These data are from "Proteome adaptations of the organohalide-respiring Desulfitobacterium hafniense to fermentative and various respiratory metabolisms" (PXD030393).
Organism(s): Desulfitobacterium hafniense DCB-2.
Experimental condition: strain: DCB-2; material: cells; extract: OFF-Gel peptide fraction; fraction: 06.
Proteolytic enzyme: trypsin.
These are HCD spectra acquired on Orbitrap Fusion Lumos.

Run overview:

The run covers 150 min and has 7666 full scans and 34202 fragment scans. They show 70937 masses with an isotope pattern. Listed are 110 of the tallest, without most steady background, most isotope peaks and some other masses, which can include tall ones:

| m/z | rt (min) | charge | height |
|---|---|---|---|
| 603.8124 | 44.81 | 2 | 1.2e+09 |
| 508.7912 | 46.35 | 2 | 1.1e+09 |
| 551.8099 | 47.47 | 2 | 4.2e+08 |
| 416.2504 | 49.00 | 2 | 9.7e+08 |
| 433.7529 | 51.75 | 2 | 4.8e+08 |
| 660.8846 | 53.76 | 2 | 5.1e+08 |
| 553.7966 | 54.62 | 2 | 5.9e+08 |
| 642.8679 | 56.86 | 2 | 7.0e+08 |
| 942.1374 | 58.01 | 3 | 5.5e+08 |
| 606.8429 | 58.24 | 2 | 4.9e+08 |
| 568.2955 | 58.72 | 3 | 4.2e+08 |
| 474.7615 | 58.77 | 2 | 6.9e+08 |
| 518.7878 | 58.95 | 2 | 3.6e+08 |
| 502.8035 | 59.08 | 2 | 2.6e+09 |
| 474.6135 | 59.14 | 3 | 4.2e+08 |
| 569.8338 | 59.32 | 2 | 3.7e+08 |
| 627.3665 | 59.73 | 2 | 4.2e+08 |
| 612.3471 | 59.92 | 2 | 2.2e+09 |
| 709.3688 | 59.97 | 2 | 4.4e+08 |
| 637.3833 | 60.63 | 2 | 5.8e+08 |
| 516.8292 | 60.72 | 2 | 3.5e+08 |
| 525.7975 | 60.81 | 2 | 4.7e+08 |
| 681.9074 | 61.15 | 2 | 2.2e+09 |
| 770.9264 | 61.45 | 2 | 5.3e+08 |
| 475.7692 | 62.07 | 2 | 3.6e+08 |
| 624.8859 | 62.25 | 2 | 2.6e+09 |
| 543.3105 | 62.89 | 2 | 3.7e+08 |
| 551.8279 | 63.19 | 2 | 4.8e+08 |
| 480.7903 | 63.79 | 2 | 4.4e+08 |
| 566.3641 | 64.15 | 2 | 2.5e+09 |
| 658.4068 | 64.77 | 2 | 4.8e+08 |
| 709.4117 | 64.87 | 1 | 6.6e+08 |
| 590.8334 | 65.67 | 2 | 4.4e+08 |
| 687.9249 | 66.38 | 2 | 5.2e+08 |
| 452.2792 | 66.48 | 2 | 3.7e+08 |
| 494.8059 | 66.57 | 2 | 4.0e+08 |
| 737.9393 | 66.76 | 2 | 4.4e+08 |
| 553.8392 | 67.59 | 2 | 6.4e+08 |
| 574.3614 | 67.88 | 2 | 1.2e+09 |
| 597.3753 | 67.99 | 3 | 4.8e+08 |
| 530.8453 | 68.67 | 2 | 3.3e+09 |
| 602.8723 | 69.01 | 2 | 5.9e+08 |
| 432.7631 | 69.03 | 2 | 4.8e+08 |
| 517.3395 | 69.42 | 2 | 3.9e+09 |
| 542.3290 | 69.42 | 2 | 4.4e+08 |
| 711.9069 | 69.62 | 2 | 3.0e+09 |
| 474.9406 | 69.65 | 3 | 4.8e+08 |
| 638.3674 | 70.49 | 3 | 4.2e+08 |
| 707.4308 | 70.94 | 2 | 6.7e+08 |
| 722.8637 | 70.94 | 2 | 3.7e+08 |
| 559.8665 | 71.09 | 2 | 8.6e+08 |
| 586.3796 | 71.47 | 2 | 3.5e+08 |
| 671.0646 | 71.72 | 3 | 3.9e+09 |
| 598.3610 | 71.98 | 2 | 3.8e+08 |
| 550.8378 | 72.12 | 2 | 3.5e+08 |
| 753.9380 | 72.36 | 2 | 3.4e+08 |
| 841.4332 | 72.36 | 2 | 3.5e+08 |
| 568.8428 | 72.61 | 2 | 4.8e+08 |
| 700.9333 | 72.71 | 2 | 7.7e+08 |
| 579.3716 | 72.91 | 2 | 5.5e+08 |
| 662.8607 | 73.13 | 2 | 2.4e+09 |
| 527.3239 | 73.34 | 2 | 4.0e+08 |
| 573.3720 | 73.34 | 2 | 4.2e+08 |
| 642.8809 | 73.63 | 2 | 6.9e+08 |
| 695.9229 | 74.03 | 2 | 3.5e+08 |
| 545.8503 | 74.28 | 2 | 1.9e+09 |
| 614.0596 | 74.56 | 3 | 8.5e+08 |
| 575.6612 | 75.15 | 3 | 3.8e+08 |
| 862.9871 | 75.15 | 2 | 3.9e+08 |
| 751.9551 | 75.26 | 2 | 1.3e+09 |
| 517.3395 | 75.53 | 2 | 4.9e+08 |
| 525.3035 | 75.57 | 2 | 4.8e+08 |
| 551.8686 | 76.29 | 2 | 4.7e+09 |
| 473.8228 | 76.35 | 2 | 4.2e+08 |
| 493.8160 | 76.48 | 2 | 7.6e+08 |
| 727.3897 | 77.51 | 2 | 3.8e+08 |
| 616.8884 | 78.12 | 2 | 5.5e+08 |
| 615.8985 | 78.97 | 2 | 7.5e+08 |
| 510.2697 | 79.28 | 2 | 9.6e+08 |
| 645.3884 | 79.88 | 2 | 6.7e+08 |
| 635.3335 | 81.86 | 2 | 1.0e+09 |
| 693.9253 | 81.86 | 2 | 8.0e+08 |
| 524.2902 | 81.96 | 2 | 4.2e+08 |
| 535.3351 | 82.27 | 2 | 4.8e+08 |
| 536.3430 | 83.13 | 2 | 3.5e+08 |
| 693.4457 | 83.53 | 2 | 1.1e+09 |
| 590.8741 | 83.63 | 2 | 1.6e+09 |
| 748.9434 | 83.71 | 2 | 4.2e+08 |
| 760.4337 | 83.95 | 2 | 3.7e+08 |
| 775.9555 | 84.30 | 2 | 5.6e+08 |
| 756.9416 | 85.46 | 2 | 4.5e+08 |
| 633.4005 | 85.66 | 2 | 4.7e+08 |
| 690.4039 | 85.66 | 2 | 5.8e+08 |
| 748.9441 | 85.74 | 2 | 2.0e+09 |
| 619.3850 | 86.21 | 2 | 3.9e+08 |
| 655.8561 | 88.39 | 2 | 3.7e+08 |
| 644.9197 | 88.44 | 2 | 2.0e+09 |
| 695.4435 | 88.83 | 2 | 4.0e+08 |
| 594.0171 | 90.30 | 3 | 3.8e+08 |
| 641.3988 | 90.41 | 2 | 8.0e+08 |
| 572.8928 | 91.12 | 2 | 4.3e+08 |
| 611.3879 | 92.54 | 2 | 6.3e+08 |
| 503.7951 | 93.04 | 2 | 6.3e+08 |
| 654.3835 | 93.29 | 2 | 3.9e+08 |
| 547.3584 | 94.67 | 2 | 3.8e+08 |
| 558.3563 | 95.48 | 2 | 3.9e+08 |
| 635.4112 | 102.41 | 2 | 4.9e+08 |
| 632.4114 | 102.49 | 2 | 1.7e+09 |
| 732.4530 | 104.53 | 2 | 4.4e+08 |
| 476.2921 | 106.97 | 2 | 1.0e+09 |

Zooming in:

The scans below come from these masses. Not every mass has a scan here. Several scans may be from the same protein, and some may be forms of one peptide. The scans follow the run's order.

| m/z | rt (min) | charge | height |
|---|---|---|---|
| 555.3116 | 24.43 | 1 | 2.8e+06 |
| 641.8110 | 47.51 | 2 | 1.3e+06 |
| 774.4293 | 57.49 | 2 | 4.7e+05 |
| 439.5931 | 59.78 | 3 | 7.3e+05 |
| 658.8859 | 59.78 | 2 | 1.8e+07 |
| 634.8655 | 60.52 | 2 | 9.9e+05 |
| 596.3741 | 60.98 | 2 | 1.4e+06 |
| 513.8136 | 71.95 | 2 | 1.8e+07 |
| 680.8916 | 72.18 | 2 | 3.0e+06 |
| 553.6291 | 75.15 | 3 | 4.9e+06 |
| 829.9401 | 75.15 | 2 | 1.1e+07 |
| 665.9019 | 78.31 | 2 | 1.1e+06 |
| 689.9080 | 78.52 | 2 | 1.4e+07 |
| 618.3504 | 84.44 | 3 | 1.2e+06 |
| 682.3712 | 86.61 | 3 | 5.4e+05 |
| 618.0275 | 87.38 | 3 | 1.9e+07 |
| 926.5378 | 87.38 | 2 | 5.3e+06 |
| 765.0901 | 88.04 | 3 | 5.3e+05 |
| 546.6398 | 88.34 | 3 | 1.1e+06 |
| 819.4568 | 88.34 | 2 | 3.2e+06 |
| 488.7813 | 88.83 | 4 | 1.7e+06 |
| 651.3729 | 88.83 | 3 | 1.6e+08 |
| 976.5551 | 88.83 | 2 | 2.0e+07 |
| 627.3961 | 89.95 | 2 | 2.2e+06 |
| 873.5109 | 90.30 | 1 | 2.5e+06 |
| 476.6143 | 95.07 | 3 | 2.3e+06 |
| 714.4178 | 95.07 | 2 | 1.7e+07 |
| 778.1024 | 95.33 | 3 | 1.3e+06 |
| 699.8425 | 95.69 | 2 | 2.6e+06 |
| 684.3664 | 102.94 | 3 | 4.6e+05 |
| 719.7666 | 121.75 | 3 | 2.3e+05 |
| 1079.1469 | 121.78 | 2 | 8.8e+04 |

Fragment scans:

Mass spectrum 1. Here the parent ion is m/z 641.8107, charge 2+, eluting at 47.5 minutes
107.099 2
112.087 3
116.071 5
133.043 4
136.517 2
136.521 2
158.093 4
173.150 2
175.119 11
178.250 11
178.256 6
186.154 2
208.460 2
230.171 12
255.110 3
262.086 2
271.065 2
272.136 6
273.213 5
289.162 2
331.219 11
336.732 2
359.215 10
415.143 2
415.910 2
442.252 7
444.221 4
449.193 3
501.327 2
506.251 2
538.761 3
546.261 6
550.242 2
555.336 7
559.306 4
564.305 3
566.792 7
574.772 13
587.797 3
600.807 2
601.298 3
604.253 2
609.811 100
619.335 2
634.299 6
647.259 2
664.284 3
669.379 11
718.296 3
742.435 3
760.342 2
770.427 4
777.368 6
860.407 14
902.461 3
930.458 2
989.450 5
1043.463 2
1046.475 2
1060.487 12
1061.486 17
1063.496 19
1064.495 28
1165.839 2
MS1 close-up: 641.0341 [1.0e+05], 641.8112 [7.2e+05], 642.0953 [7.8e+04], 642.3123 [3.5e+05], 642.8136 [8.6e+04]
Proposed peptides: {"[TMT6plex]-EM[Oxidation]LNTC[Carbamidomethyl]NR": "99%"}
Protein: Glycolate oxidase iron-sulfur subunit (Dhaf_4384, B8FVI7)
What each peak is:
ion	m/z
immonium R-NH3	112.09
immonium C(cam)	133.04
y1-NH3	158.09
y1	175.12
tag ion	230.17
y2-NH3	272.14
y2	289.16
a1	331.22
b1	359.22
b2-CH4SO	442.25
y3	449.19
b2	506.25
y4	550.24
b3-CH4SO	555.34
precursor-CH4SO 2+	609.81
b3	619.34
y5-NH3	647.26
y5	664.28
b4-CH4SO	669.38
y6-NH3	760.34
b5-CH4SO	770.43
y6	777.37
y7-CH4SO	860.41
b6-CH4SO	930.46

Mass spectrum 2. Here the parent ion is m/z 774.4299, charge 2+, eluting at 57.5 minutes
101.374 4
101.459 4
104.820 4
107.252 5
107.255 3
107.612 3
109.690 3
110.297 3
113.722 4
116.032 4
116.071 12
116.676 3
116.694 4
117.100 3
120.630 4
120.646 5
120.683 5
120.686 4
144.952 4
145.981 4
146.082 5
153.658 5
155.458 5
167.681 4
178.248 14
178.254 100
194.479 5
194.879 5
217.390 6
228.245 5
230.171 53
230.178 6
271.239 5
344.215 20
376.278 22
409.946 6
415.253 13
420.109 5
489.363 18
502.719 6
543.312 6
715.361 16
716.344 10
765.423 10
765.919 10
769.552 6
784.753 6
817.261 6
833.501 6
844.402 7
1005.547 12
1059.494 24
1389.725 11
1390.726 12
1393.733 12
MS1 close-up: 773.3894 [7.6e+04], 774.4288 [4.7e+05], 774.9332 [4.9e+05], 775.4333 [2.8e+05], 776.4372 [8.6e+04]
Proposed peptides: {"[TMT6plex]-NAQGDQ[Deamidated]TNLK[TMT6plex]": "90%", "[TMT6plex]-NAQGDQTN[Deamidated]LK[TMT6plex]": "10%"}
Protein: ABC transporter substrate-binding protein (Dhaf_4553, B8FWQ6)
What each peak is (top candidate):
ion	m/z
tag ion	230.17
b1	344.22
y1	376.28
b2	415.25
y2	489.36
b3	543.31
b5	715.36
precursor-H2O 2+	765.42
precursor-NH3 2+	765.92
y5	833.50
b6	844.40
y7	1005.55
b8	1059.49

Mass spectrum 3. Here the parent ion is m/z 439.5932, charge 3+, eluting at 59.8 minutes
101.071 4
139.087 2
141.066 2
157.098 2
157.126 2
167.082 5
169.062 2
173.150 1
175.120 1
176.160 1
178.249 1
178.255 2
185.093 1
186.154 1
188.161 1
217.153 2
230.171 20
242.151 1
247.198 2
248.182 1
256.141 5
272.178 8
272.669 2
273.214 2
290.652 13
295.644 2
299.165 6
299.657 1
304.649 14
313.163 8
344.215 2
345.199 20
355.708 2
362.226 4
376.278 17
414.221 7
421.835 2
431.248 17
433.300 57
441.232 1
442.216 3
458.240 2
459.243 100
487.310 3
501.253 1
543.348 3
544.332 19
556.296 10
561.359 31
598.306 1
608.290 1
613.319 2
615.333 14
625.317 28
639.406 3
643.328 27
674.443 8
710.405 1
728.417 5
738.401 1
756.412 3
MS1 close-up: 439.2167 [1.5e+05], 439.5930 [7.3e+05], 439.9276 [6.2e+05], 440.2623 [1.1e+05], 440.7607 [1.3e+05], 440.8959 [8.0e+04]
Proposed peptides: {"[TMT6plex]-DNPSLQGK[TMT6plex]": "99%"}
Protein: Aminotransferase class I and II (Dhaf_2948, B8FYP8)
What each peak is:
ion	m/z
immonium Q	101.07
PS-CO internal	157.10
PS-H2O internal	167.08
PS internal	185.09
y2 2+	217.15
tag ion	230.17
LQ internal	242.15
y3-NH3 2+	272.67
b1	345.20
y1	376.28
a2	431.25
y2	433.30
b2-H2O	441.23
b2-NH3	442.22
b2	459.24
y3-H2O	543.35
y3-NH3	544.33
b3	556.30
y3	561.36
a4	615.33
b4-H2O	625.32
b4	643.33
y4	674.44
a5	728.42
b5-H2O	738.40
b5	756.41

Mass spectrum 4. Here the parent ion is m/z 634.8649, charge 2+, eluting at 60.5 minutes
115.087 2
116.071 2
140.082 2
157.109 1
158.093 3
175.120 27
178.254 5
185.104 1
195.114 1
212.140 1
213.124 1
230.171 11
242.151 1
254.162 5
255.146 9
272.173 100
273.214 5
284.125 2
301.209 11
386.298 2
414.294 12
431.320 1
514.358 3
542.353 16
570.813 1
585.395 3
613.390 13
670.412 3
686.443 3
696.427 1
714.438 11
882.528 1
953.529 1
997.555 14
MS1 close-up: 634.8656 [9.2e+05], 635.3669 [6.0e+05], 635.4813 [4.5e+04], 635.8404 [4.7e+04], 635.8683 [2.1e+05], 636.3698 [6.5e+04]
Proposed peptides: {"[TMT6plex]-ALQATPADPR": "99%"}
Protein: RNA-binding S4 domain protein (Dhaf_4044, B8FT38)
What each peak is:
ion	m/z
y1-H2O	157.11
y1-NH3	158.09
y1	175.12
tag ion	230.17
LQ internal	242.15
y2-H2O	254.16
y2-NH3	255.15
y2	272.17
a1	273.21
PAD internal	284.13
b1	301.21
a2	386.30
b2	414.29
a3	514.36
b3	542.35
a4	585.40
b4	613.39
a5	686.44
b5-H2O	696.43
b5	714.44
b7	882.53
b8	997.56

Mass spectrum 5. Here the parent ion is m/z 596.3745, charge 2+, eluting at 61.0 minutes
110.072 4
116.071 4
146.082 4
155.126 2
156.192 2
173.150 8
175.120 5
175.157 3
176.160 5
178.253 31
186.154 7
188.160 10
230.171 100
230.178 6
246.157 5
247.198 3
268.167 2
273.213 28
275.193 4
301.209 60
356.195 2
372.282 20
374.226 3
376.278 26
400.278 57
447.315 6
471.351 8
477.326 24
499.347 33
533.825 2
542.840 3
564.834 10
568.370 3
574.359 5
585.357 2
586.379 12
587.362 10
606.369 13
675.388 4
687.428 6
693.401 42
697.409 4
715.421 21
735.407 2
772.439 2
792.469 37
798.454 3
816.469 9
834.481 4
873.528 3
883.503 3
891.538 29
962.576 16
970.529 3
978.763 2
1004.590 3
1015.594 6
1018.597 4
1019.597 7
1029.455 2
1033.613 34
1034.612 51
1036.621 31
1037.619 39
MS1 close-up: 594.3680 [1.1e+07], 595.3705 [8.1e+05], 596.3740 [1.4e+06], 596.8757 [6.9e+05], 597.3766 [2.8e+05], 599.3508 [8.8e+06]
Proposed peptides: {"[TMT6plex]-AVVSETK[TMT6plex]": "99%"}
Protein: ABC transporter substrate-binding protein (Dhaf_4553, B8FWQ6)
What each peak is:
ion	m/z
tag ion	230.17
a1	273.21
b1	301.21
a2	372.28
y1	376.28
b2	400.28
a3	471.35
y2	477.33
b3	499.35
b4-H2O	568.37
b4	586.38
y3	606.37
y4-H2O	675.39
a5	687.43
y4	693.40
b5-H2O	697.41
b5	715.42
y5	792.47
b6-H2O	798.45
b6	816.47
y6-H2O	873.53
y6	891.54

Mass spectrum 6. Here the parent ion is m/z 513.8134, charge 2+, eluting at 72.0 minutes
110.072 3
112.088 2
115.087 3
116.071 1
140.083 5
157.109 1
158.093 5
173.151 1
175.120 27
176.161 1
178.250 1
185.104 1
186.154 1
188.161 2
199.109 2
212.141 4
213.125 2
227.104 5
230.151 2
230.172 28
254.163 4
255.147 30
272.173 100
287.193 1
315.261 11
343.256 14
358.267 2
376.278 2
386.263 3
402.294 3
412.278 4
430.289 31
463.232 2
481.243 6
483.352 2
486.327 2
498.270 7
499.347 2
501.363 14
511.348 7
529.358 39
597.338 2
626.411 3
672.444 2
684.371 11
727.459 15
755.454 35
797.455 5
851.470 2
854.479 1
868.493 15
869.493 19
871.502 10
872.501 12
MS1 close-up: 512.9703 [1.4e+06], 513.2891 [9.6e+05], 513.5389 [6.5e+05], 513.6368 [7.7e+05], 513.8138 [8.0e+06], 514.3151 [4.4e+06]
Proposed peptides: {"[TMT6plex]-ISVPEPR": "99%"}
Protein: Ribosome-recycling factor (frr, B8FRG2)
What each peak is:
ion	m/z
immonium R-NH3	112.09
y1-H2O	157.11
y1-NH3	158.09
y1	175.12
PE-CO internal	199.11
PE internal	227.10
tag ion	230.17
y2-H2O	254.16
y2-NH3	255.15
y2	272.17
a1	315.26
b1	343.26
a2	402.29
b2-H2O	412.28
b2	430.29
y4-NH3	481.24
y4	498.27
a3	501.36
b3-H2O	511.35
b3	529.36
y5	597.34
b4	626.41
y6	684.37
a5	727.46
b5	755.45

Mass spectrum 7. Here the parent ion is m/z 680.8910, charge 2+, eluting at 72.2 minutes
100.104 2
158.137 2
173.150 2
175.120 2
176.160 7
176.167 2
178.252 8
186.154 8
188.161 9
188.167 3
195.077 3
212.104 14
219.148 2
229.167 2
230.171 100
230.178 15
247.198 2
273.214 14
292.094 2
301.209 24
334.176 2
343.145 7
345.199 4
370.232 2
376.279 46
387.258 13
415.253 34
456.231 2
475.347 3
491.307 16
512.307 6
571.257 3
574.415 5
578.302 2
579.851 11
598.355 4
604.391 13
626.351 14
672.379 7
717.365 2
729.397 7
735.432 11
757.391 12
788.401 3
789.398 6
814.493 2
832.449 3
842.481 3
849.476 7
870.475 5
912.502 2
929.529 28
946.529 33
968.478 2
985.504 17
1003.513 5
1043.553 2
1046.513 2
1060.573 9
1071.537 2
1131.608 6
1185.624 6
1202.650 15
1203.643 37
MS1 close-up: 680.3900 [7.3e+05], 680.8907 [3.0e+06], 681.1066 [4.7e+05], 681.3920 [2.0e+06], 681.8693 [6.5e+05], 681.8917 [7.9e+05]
Proposed peptides: {"[TMT6plex]-ANPNMLDK[TMT6plex]": "99%"}
Protein: Ribosome-recycling factor (frr, B8FRG2)
What each peak is:
ion	m/z
NP internal	212.10
tag ion	230.17
a1	273.21
b1	301.21
PNM internal	343.15
y1	376.28
a2	387.26
b2	415.25
PNML internal	456.23
y2	491.31
b3	512.31
PNMLD internal	571.26
a4	598.36
y3	604.39
b4	626.35
precursor-NH3 2+	672.38
a5	729.40
y4	735.43
b5	757.39
y5-NH3	832.45
a6	842.48
y5	849.48
b6	870.48
y6	946.53
b7-NH3	968.48
b7	985.50
y7-NH3	1043.55
y7	1060.57

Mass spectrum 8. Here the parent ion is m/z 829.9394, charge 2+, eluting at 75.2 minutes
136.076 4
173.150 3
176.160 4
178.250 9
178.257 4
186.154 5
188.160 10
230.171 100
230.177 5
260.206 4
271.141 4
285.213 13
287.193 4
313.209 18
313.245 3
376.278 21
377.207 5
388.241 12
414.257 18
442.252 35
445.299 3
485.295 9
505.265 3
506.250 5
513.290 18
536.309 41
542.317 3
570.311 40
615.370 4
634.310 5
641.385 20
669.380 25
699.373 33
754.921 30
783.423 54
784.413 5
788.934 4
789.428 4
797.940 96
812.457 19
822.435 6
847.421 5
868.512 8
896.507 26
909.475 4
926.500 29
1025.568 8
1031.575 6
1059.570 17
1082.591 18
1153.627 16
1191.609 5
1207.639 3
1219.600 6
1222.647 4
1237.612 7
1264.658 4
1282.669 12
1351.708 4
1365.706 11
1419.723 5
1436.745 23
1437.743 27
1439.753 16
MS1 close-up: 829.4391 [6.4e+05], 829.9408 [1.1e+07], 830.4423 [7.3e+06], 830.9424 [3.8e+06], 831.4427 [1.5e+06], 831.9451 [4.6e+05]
Proposed peptides: {"[TMT6plex]-M[Oxidation]EAGVNLYC[Carbamidomethyl]K[TMT6plex]": "99%"}
Protein: Chaperone protein HtpG (htpG, Q24VT7)
What each peak is:
ion	m/z
immonium Y	136.08
tag ion	230.17
GVN internal	271.14
y1	376.28
b1	377.21
b2-CH4SO	442.25
b2	506.25
y6 2+	513.29
y2	536.31
b4-CH4SO	570.31
b4	634.31
b5-CH4SO	669.38
y3	699.37
b6-CH4SO	783.42
precursor-CH4SO 2+	797.94
y4	812.46
b6	847.42
b7-CH4SO	896.51
y5-NH3	909.48
y5	926.50
y6	1025.57
b8-CH4SO	1059.57
y7	1082.59
y8	1153.63
b9-CH4SO	1219.60
y9-H2O	1264.66
y9	1282.67

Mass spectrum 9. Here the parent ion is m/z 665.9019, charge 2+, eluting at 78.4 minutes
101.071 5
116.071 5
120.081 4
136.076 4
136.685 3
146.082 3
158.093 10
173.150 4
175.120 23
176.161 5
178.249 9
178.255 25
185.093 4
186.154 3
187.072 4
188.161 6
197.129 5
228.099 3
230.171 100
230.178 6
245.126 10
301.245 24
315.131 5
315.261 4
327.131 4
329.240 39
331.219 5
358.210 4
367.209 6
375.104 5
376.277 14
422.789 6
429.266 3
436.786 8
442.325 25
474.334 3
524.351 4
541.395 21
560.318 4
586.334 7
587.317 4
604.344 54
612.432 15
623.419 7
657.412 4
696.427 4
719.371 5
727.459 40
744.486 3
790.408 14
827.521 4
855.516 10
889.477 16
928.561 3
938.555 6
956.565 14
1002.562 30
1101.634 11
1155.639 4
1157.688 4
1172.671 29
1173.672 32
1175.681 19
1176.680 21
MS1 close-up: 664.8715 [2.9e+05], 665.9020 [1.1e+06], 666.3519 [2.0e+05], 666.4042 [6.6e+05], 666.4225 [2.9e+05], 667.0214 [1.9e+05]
Proposed peptides: {"[TMT6plex]-VLVADQTLSR": "99%"}
Protein: Metal dependent phosphohydrolase (Dhaf_1030, B8FZL6)
What each peak is:
ion	m/z
immonium Q	101.07
y1-NH3	158.09
y1	175.12
AD internal	187.07
tag ion	230.17
y2-NH3	245.13
a1	301.25
ADQ internal	315.13
b1	329.24
y3-NH3	358.21
b2	442.33
b3	541.40
y5-H2O	586.33
y5-NH3	587.32
y5	604.34
b4	612.43
y6	719.37
b5	727.46
y7	790.41
a6	827.52
b6	855.52
y8	889.48
b7-H2O	938.56
b7	956.57
y9	1002.56

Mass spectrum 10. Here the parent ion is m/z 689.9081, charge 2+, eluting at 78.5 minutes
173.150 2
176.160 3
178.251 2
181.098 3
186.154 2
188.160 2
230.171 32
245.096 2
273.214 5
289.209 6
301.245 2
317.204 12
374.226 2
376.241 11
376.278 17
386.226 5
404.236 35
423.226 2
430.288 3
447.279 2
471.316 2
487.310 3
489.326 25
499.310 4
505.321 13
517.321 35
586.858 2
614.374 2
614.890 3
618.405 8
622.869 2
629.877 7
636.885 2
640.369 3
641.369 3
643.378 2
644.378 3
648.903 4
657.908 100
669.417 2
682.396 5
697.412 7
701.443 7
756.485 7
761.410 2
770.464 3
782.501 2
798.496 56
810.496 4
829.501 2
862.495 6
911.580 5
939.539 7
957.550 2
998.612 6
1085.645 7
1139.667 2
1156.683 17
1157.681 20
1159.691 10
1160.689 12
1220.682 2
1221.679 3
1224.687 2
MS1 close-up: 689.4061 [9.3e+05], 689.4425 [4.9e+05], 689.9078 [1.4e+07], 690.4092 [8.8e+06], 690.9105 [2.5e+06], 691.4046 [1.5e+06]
Proposed peptides: {"[TMT6plex]-SSLPM[Oxidation]IEK[TMT6plex]": "99%"}
Protein: Ribosome-recycling factor (frr, B8FRG2)
What each peak is:
ion	m/z
tag ion	230.17
a1	289.21
b1	317.20
a2	376.24
y1	376.28
b2-H2O	386.23
b2	404.24
y2-H2O	487.31
a3	489.33
b3-H2O	499.31
y2	505.32
b3	517.32
b4	614.37
y3	618.41
precursor-CH4SO 2+	657.91
b5-CH4SO	697.41
y4-CH4SO	701.44
b5	761.41
y5-CH4SO	798.50
b6-CH4SO	810.50
y5	862.50
y6-CH4SO	911.58
b7-CH4SO	939.54
y7-CH4SO	998.61

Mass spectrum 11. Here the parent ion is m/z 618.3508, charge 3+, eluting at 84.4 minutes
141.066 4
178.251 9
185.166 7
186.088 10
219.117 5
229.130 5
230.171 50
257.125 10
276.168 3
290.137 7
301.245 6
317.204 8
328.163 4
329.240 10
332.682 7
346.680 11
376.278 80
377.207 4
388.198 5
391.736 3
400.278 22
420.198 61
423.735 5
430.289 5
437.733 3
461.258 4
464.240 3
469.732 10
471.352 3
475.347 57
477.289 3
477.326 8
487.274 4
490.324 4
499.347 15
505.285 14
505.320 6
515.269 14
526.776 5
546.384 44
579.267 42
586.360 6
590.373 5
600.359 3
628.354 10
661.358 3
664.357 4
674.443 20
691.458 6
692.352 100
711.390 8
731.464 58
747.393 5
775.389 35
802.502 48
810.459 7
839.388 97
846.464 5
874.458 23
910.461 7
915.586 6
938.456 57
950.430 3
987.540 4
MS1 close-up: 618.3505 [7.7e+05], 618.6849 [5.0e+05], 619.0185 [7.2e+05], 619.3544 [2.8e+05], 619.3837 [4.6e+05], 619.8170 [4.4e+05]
Proposed peptides: {"[TMT6plex]-M[Oxidation]SDIM[Oxidation]VIAGGAAVK[TMT6plex]": "99%"}
Protein: Cobalamin B12-binding domain protein (Dhaf_0195, B8FZI0)
What each peak is:
ion	m/z
AGG internal	186.09
tag ion	230.17
AGGA internal	257.13
y1	376.28
b1	377.21
b2	464.24
y2	475.35
b3-CH4SO	515.27
y3	546.38
b3	579.27
b4-CH4SO	628.35
a4	664.36
y5	674.44
b4	692.35
y6	731.46
b5-CH4SO	775.39
y7	802.50
b5	839.39
b6-CH4SO	874.46
a6	910.46
y8	915.59
b6	938.46
b7-CH4SO	987.54

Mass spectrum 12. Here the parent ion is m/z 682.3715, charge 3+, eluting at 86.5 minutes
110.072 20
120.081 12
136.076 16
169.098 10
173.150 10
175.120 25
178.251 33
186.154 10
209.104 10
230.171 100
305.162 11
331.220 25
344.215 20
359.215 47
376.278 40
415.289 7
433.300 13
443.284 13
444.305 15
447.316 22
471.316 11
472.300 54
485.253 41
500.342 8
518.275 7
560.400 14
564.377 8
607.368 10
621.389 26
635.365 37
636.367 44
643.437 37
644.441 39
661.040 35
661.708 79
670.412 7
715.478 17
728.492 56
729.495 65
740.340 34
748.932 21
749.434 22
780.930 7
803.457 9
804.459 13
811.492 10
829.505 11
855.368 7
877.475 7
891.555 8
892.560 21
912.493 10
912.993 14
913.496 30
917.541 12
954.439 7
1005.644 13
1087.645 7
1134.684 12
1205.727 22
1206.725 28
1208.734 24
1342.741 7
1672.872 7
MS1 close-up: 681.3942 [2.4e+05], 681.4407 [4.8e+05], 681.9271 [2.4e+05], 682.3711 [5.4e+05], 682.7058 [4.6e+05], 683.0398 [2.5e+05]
Proposed peptides: {"[TMT6plex]-NVLNK[TMT6plex]VDGM[Oxidation]DYFR": "90%"}
Protein: Glycolate oxidase iron-sulfur subunit (Dhaf_4384, B8FVI7)
What each peak is:
ion	m/z
immonium F	120.08
immonium Y	136.08
y1	175.12
tag ion	230.17
y2-NH3	305.16
b1	344.22
a2	415.29
b2	443.28
y3	485.25
b7 2+	621.39
precursor-CH4SO 3+	661.04
b4	670.41
y6-CH4SO	740.34
b10 2+	780.93
y7-CH4SO	855.37
y8-CH4SO	954.44
Likely co-fragmented peptide: [TMT6plex]-ELYPAIAK[TMT6plex], 2+, precursor 681.93. Ions: y1 376.28, y2 447.32, b2 472.30, y3 560.40, b3 635.37, y5 728.49, b5 803.46, y6 891.56

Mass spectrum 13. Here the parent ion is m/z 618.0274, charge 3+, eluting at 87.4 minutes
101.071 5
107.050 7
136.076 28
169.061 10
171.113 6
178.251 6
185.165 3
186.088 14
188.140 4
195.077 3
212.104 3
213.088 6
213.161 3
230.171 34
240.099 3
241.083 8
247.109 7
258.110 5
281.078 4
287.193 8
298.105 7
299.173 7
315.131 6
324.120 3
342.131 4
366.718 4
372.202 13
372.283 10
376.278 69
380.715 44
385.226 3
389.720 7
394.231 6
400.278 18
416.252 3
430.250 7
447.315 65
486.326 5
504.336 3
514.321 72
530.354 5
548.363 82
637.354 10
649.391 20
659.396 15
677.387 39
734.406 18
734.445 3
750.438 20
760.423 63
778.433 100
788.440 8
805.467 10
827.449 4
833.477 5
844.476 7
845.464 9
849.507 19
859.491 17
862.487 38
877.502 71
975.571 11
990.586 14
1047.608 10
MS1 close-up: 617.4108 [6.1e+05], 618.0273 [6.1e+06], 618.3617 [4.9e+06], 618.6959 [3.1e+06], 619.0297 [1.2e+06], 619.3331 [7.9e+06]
Proposed peptides: {"[TMT6plex]-GINYTVLGQETAK[TMT6plex]": "99%"}
Protein: ABC transporter substrate-binding protein (Dhaf_4553, B8FWQ6)
What each peak is:
ion	m/z
immonium Q	101.07
immonium Y	136.08
LG internal	171.11
VL-CO internal	185.17
GQ internal	186.09
VL internal	213.16
tag ion	230.17
QE-H2O internal	240.10
QE internal	258.11
b1	287.19
LGQ internal	299.17
GQE internal	315.13
a2	372.28
y1	376.28
y5-H2O 2+	394.23
b2	400.28
y2	447.32
a3	486.33
b3	514.32
y3-H2O	530.35
y3	548.36
a4	649.39
y4-H2O	659.40
b4	677.39
a5	750.44
b5-H2O	760.42
b5	778.43
y5-NH3	788.44
y5	805.47
y6-H2O	844.48
y6-NH3	845.46
a6	849.51
b6-H2O	859.49
y6	862.49
b6	877.50
y7	975.57
b7	990.59
b8	1047.61

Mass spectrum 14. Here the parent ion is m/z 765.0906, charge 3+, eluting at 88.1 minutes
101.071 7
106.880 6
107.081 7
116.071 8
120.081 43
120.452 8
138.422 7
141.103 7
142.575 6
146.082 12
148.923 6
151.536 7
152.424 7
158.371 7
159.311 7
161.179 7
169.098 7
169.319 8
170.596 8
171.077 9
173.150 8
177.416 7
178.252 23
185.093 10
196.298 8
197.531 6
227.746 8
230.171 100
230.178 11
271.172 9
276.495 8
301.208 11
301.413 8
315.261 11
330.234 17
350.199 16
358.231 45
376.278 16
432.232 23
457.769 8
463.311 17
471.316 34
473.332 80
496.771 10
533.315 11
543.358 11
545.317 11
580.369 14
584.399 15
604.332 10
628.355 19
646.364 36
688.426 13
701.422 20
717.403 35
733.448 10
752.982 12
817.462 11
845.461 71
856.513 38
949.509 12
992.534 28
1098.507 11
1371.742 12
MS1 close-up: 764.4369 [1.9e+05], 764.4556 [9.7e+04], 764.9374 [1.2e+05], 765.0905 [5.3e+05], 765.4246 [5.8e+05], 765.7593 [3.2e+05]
Proposed peptides: {"[TMT6plex]-SDLTAQFVGTTSPATNPK[TMT6plex]": "99%"}
Protein: Prepilin-type N-terminal cleavage/methylation domain-containing protein (Dhaf_3556, B8FQB3)
What each peak is:
ion	m/z
immonium Q	101.07
immonium F	120.08
tag ion	230.17
y1	376.28
b2	432.23
y2	473.33
b3	545.32
b4-H2O	628.36
b4	646.36
y4	688.43
b5	717.40
a6	817.46
b6	845.46
y6	856.51
b7	992.53

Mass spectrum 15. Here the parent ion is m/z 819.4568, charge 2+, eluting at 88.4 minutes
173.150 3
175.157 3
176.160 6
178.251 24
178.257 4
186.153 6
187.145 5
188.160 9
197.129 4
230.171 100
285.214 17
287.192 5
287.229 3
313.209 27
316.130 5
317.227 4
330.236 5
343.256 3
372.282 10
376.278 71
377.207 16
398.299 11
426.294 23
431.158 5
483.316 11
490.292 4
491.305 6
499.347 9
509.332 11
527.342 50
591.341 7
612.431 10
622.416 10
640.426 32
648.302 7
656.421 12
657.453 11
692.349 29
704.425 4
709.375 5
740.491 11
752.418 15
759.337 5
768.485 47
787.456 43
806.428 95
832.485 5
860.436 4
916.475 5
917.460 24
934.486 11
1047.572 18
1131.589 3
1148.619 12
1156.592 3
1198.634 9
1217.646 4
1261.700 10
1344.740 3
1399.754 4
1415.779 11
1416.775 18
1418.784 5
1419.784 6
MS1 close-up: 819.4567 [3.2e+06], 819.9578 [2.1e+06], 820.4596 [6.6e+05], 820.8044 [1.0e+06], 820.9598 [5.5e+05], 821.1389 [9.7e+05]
Proposed peptides: {"[TMT6plex]-M[Oxidation]LTIQPW[Dioxidation]DK[TMT6plex]": "90%"}
Protein: Ribosome-recycling factor (frr, B8FRG2)
What each peak is:
ion	m/z
tag ion	230.17
y1	376.28
b1	377.21
b2-CH4SO	426.29
PW[Dioxidation]D internal	431.16
b2	490.29
y2	491.31
b3-CH4SO	527.34
b3	591.34
b4-CH4SO	640.43
y3-NH3	692.35
b4	704.43
y3	709.38
b5-CH4SO	768.49
precursor-CH4SO 2+	787.46
y4	806.43
b5	832.49
y5-H2O	916.48
y5-NH3	917.46
y5	934.49
y6	1047.57
y7-NH3	1131.59
y7	1148.62
b8-CH4SO	1198.63
y8	1261.70

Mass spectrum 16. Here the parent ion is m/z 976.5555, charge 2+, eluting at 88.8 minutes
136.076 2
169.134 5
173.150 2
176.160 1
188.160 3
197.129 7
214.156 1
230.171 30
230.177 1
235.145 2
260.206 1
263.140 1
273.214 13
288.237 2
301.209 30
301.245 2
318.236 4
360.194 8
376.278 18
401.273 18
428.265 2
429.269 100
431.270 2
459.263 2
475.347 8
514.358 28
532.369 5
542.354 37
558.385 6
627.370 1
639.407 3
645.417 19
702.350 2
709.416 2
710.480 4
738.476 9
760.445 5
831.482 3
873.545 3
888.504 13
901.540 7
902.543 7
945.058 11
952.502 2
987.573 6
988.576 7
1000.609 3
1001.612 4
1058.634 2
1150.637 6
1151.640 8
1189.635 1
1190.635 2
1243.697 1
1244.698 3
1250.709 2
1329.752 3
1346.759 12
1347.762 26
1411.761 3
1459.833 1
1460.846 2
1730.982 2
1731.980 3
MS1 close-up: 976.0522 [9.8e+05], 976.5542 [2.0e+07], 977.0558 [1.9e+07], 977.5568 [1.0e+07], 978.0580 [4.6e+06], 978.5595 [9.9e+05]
Proposed peptides: {"[TMT6plex]-AQIPVYVGADSM[Oxidation]VK[TMT6plex]": "99%"}
Protein: ABC transporter substrate-binding protein (Dhaf_4553, B8FWQ6)
What each peak is:
ion	m/z
immonium Y	136.08
PV-CO internal	169.13
PV internal	197.13
tag ion	230.17
VY-CO internal	235.15
VY internal	263.14
a1	273.21
b1	301.21
PVY internal	360.19
y1	376.28
a2	401.27
b2	429.27
PVYV internal	459.26
y2	475.35
a3	514.36
b3	542.35
y3-CH4SO	558.39
b4	639.41
y4-CH4SO	645.42
y4	709.42
a5	710.48
b5	738.48
y5-CH4SO	760.45
y6-CH4SO	831.48
a6	873.55
y7-CH4SO	888.50
b6	901.54
b6 M+1	902.54
y7	952.50
y8-CH4SO	987.57
y8-CH4SO M+1	988.58
b7	1000.61
b7 M+1	1001.61
y9-CH4SO	1150.64
y9-CH4SO M+1	1151.64
b10	1243.70
y11-CH4SO	1346.76

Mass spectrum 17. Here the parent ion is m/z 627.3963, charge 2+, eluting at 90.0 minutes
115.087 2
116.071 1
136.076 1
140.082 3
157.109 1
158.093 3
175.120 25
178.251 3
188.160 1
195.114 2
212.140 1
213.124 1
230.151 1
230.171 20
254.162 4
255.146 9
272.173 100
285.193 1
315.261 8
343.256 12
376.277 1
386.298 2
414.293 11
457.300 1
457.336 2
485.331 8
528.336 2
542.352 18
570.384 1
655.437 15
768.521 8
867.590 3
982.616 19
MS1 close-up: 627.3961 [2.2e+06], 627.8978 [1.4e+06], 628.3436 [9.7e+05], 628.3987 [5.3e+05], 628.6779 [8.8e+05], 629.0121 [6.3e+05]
Proposed peptides: {"[TMT6plex]-IAAGIIVDPR": "99%"}
Protein: Chaperone protein HtpG (htpG, Q24VT7)
What each peak is:
ion	m/z
y1-H2O	157.11
y1-NH3	158.09
y1	175.12
tag ion	230.17
y2-H2O	254.16
y2-NH3	255.15
y2	272.17
a1	315.26
b1	343.26
a2	386.30
b2	414.29
a3	457.34
b3	485.33
b4	542.35
b5	655.44
b6	768.52
b7	867.59
b8	982.62

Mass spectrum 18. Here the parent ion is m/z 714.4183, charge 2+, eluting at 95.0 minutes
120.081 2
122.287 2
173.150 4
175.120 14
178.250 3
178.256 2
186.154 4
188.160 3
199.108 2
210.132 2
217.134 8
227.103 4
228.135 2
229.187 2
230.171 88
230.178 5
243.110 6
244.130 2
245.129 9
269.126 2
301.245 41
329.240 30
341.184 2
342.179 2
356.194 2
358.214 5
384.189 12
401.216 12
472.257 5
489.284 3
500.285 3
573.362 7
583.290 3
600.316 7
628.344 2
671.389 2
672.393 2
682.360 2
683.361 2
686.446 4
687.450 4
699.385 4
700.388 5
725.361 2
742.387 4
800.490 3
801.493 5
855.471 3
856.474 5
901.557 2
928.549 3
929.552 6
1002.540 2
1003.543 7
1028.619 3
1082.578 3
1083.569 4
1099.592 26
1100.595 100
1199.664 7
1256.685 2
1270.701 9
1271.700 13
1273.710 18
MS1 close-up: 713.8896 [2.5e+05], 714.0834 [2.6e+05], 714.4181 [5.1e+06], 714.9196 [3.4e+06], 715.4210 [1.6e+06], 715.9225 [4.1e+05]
Proposed peptides: {"[TMT6plex]-VPFLNQVPER": "99%"}
Protein: Glycolate oxidase iron-sulfur subunit (Dhaf_4384, B8FVI7)
What each peak is:
ion	m/z
immonium F	120.08
y1	175.12
tag ion	230.17
a1	301.25
b1	329.24
NQV internal	342.18
LNQ internal	356.19
PFL internal	358.21
y3-NH3	384.19
y3	401.22
PFLN internal	472.26
y4	500.29
b3	573.36
PFLNQ internal	600.32
y5	628.34
b4	686.45
PFLNQV internal	699.39
y6-NH3	725.36
y6	742.39
b5	800.49
y7	855.47
b6	928.55
y8	1002.54
y9	1099.59

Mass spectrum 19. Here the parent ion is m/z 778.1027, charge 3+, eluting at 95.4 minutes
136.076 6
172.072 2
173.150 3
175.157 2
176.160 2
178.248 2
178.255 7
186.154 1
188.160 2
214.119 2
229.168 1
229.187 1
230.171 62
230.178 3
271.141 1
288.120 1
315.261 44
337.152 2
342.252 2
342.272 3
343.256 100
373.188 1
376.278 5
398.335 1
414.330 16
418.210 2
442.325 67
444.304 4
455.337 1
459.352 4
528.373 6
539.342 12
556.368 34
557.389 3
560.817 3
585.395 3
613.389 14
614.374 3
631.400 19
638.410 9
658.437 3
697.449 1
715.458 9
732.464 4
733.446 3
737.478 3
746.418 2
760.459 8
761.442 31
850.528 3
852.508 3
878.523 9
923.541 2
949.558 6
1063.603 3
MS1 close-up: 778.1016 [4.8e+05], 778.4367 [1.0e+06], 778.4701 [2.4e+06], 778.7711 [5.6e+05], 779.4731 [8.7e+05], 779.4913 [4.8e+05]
Proposed peptides: {"[TMT6plex]-ITITGYANGTSTADVVYK[TMT6plex]": "99%"}
Protein: Prepilin-type N-terminal cleavage/methylation domain-containing protein (Dhaf_3556, B8FQB3)
What each peak is:
ion	m/z
immonium Y	136.08
NG internal	172.07
tag ion	230.17
TAD internal	288.12
a1	315.26
b1	343.26
y1	376.28
b2	444.30
y2	539.34
b3	557.39
y3	638.41
b4	658.44
b5-H2O	697.45
b5	715.46
y4	737.48
a6	850.53
y5	852.51
b6	878.52
y6	923.54
b7	949.56
b8	1063.60

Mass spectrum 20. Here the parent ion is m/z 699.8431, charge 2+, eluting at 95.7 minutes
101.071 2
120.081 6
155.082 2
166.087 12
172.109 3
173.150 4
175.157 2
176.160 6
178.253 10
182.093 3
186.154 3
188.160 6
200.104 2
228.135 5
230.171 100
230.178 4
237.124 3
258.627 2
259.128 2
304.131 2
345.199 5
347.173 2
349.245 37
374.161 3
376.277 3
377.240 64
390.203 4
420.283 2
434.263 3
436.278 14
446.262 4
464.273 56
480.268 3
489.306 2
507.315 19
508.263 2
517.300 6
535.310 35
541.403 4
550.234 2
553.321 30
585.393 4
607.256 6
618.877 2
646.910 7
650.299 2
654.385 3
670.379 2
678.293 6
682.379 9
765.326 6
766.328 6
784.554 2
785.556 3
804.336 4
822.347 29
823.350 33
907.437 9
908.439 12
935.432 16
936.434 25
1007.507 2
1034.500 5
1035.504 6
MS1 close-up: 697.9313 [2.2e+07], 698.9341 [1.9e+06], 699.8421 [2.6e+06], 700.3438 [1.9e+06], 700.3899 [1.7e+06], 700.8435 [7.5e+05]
Proposed peptides: {"[TMT6plex]-C[Carbamidomethyl]C[Carbamidomethyl]GASGLVQAF": "90%"}
Protein: Glycolate oxidase iron-sulfur subunit (Dhaf_4384, B8FVI7)
What each peak is:
ion	m/z
immonium Q	101.07
immonium F	120.08
y1	166.09
tag ion	230.17
y2	237.12
y3-H2O	347.17
b1	390.20
b2	550.23
b3	607.26
a4	650.30
b4	678.29
b5	765.33
b6-H2O	804.34
b6	822.35
a7	907.44
b7	935.43
b8	1034.50
b8 M+1	1035.50

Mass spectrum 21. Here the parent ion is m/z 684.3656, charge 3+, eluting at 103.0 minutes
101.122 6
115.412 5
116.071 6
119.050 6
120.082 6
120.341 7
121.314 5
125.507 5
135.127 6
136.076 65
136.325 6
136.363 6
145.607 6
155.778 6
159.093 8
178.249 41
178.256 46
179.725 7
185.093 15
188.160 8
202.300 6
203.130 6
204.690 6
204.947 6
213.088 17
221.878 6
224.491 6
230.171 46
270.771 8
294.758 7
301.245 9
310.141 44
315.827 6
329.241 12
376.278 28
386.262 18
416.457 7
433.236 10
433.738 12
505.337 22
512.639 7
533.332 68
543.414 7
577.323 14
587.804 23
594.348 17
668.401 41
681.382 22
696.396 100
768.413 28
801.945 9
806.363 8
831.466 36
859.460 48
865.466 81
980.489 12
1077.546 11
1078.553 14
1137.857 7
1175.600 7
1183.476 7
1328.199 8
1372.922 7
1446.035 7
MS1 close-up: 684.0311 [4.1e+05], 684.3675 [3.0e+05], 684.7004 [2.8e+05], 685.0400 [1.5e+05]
Proposed peptides: not identified

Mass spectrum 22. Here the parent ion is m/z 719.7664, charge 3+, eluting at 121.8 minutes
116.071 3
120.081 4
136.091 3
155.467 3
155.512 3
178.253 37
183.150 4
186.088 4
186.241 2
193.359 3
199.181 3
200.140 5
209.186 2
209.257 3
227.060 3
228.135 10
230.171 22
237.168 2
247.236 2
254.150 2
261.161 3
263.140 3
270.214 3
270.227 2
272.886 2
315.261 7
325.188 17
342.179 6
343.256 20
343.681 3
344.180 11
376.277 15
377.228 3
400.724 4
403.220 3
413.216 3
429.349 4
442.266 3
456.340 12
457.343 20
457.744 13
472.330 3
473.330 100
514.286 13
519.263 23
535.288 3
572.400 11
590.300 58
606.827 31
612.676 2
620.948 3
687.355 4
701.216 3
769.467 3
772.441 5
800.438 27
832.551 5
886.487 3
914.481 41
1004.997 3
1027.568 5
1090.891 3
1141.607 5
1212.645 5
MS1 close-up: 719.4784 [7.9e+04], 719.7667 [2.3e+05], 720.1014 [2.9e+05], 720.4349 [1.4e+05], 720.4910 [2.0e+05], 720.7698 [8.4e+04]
Proposed peptides: {"[TMT6plex]-SSDAPINLNALLFVPK[TMT6plex]": "99%"}
Protein: Chaperone protein HtpG (htpG, Q24VT7)
What each peak is:
ion	m/z
immonium F	120.08
NA internal	186.09
IN-CO internal	200.14
IN internal	228.14
tag ion	230.17
y2 2+	237.17
LF internal	261.16
PIN internal	325.19
NLN internal	342.18
y1	376.28
NLNA internal	413.22
y2	473.33
b3	519.26
y3	572.40
b4	590.30
b5	687.36
a6	772.44
b6	800.44
y5	832.55
a7	886.49
b7	914.48
b8	1027.57
b9	1141.61
b10	1212.65

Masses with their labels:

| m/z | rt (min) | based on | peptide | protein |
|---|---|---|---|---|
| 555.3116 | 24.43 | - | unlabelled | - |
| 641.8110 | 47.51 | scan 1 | [TMT6plex]-EM[Oxidation]LNTC[Carbamidomethyl]NR | Glycolate oxidase iron-sulfur subunit (B8FVI7) |
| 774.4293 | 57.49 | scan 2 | [TMT6plex]-NAQGDQ[Deamidated]TNLK[TMT6plex] (site uncertain) | ABC transporter substrate-binding protein (B8FWQ6) |
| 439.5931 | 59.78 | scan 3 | [TMT6plex]-DNPSLQGK[TMT6plex] | Aminotransferase class I and II (B8FYP8) |
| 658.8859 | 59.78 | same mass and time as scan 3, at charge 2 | [TMT6plex]-DNPSLQGK[TMT6plex] | Aminotransferase class I and II (B8FYP8) |
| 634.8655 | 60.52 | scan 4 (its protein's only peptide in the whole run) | [TMT6plex]-ALQATPADPR | RNA-binding S4 domain protein (B8FT38) (rests on one peptide) |
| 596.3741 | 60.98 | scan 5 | [TMT6plex]-AVVSETK[TMT6plex] | ABC transporter substrate-binding protein (B8FWQ6) |
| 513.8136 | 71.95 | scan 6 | [TMT6plex]-ISVPEPR | frr |
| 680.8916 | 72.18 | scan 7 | [TMT6plex]-ANPNMLDK[TMT6plex] | frr |
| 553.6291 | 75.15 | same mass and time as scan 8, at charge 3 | [TMT6plex]-M[Oxidation]EAGVNLYC[Carbamidomethyl]K[TMT6plex] | htpG |
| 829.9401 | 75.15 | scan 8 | [TMT6plex]-M[Oxidation]EAGVNLYC[Carbamidomethyl]K[TMT6plex] | htpG |
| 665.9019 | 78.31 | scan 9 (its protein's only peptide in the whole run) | [TMT6plex]-VLVADQTLSR | Metal dependent phosphohydrolase (B8FZL6) (rests on one peptide) |
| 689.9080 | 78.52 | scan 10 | [TMT6plex]-SSLPM[Oxidation]IEK[TMT6plex] | frr |
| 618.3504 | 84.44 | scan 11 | [TMT6plex]-M[Oxidation]SDIM[Oxidation]VIAGGAAVK[TMT6plex] | Cobalamin B12-binding domain protein (B8FZI0) |
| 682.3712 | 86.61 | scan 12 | [TMT6plex]-NVLNK[TMT6plex]VDGM[Oxidation]DYFR | Glycolate oxidase iron-sulfur subunit (B8FVI7) |
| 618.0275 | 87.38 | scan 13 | [TMT6plex]-GINYTVLGQETAK[TMT6plex] | ABC transporter substrate-binding protein (B8FWQ6) |
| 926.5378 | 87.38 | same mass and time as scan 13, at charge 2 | [TMT6plex]-GINYTVLGQETAK[TMT6plex] | ABC transporter substrate-binding protein (B8FWQ6) |
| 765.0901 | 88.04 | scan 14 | [TMT6plex]-SDLTAQFVGTTSPATNPK[TMT6plex] | Prepilin-type N-terminal cleavage/methylation domain-containing protein (B8FQB3) |
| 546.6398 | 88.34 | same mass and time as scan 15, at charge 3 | [TMT6plex]-M[Oxidation]LTIQPW[Dioxidation]DK[TMT6plex] | frr |
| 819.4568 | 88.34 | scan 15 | [TMT6plex]-M[Oxidation]LTIQPW[Dioxidation]DK[TMT6plex] | frr |
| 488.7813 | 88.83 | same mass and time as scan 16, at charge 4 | [TMT6plex]-AQIPVYVGADSM[Oxidation]VK[TMT6plex] | ABC transporter substrate-binding protein (B8FWQ6) |
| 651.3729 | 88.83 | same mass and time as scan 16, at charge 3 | [TMT6plex]-AQIPVYVGADSM[Oxidation]VK[TMT6plex] | ABC transporter substrate-binding protein (B8FWQ6) |
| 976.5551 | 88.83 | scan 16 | [TMT6plex]-AQIPVYVGADSM[Oxidation]VK[TMT6plex] | ABC transporter substrate-binding protein (B8FWQ6) |
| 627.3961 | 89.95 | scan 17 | [TMT6plex]-IAAGIIVDPR | htpG |
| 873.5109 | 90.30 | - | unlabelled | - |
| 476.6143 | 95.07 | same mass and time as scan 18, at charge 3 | [TMT6plex]-VPFLNQVPER | Glycolate oxidase iron-sulfur subunit (B8FVI7) |
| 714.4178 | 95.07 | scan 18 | [TMT6plex]-VPFLNQVPER | Glycolate oxidase iron-sulfur subunit (B8FVI7) |
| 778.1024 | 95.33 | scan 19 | [TMT6plex]-ITITGYANGTSTADVVYK[TMT6plex] | Prepilin-type N-terminal cleavage/methylation domain-containing protein (B8FQB3) |
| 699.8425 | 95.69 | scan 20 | [TMT6plex]-C[Carbamidomethyl]C[Carbamidomethyl]GASGLVQAF | Glycolate oxidase iron-sulfur subunit (B8FVI7) |
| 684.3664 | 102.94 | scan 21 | unlabelled | - |
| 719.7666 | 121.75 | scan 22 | [TMT6plex]-SSDAPINLNALLFVPK[TMT6plex] | htpG |
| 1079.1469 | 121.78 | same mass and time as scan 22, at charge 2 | [TMT6plex]-SSDAPINLNALLFVPK[TMT6plex] | htpG |

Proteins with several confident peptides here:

- Scans 1, 12, 18 and 20: 4 peptides of Glycolate oxidase iron-sulfur subunit (Dhaf_4384, B8FVI7). These scans cover residues 9-16, 129-141, 153-162 and 343-353 of its 414 residues.
- Scans 2, 5, 13 and 16: 4 peptides of ABC transporter substrate-binding protein (Dhaf_4553, B8FWQ6). These scans cover residues 75-84, 108-114, 244-257 and 265-277 of its 329 residues.
- Scans 6, 7, 10 and 15: 4 peptides of Ribosome-recycling factor (frr, B8FRG2). These scans cover residues 32-39 and 57-80 of its 185 residues.
- Scans 8, 17 and 22: 3 peptides of Chaperone protein HtpG (htpG, Q24VT7). These scans cover residues 255-270, 281-290 and 590-599 of its 614 residues.
- Scans 14 and 19: 2 peptides of Prepilin-type N-terminal cleavage/methylation domain-containing protein (Dhaf_3556, B8FQB3). These scans cover residues 75-92 and 130-147 of its 153 residues.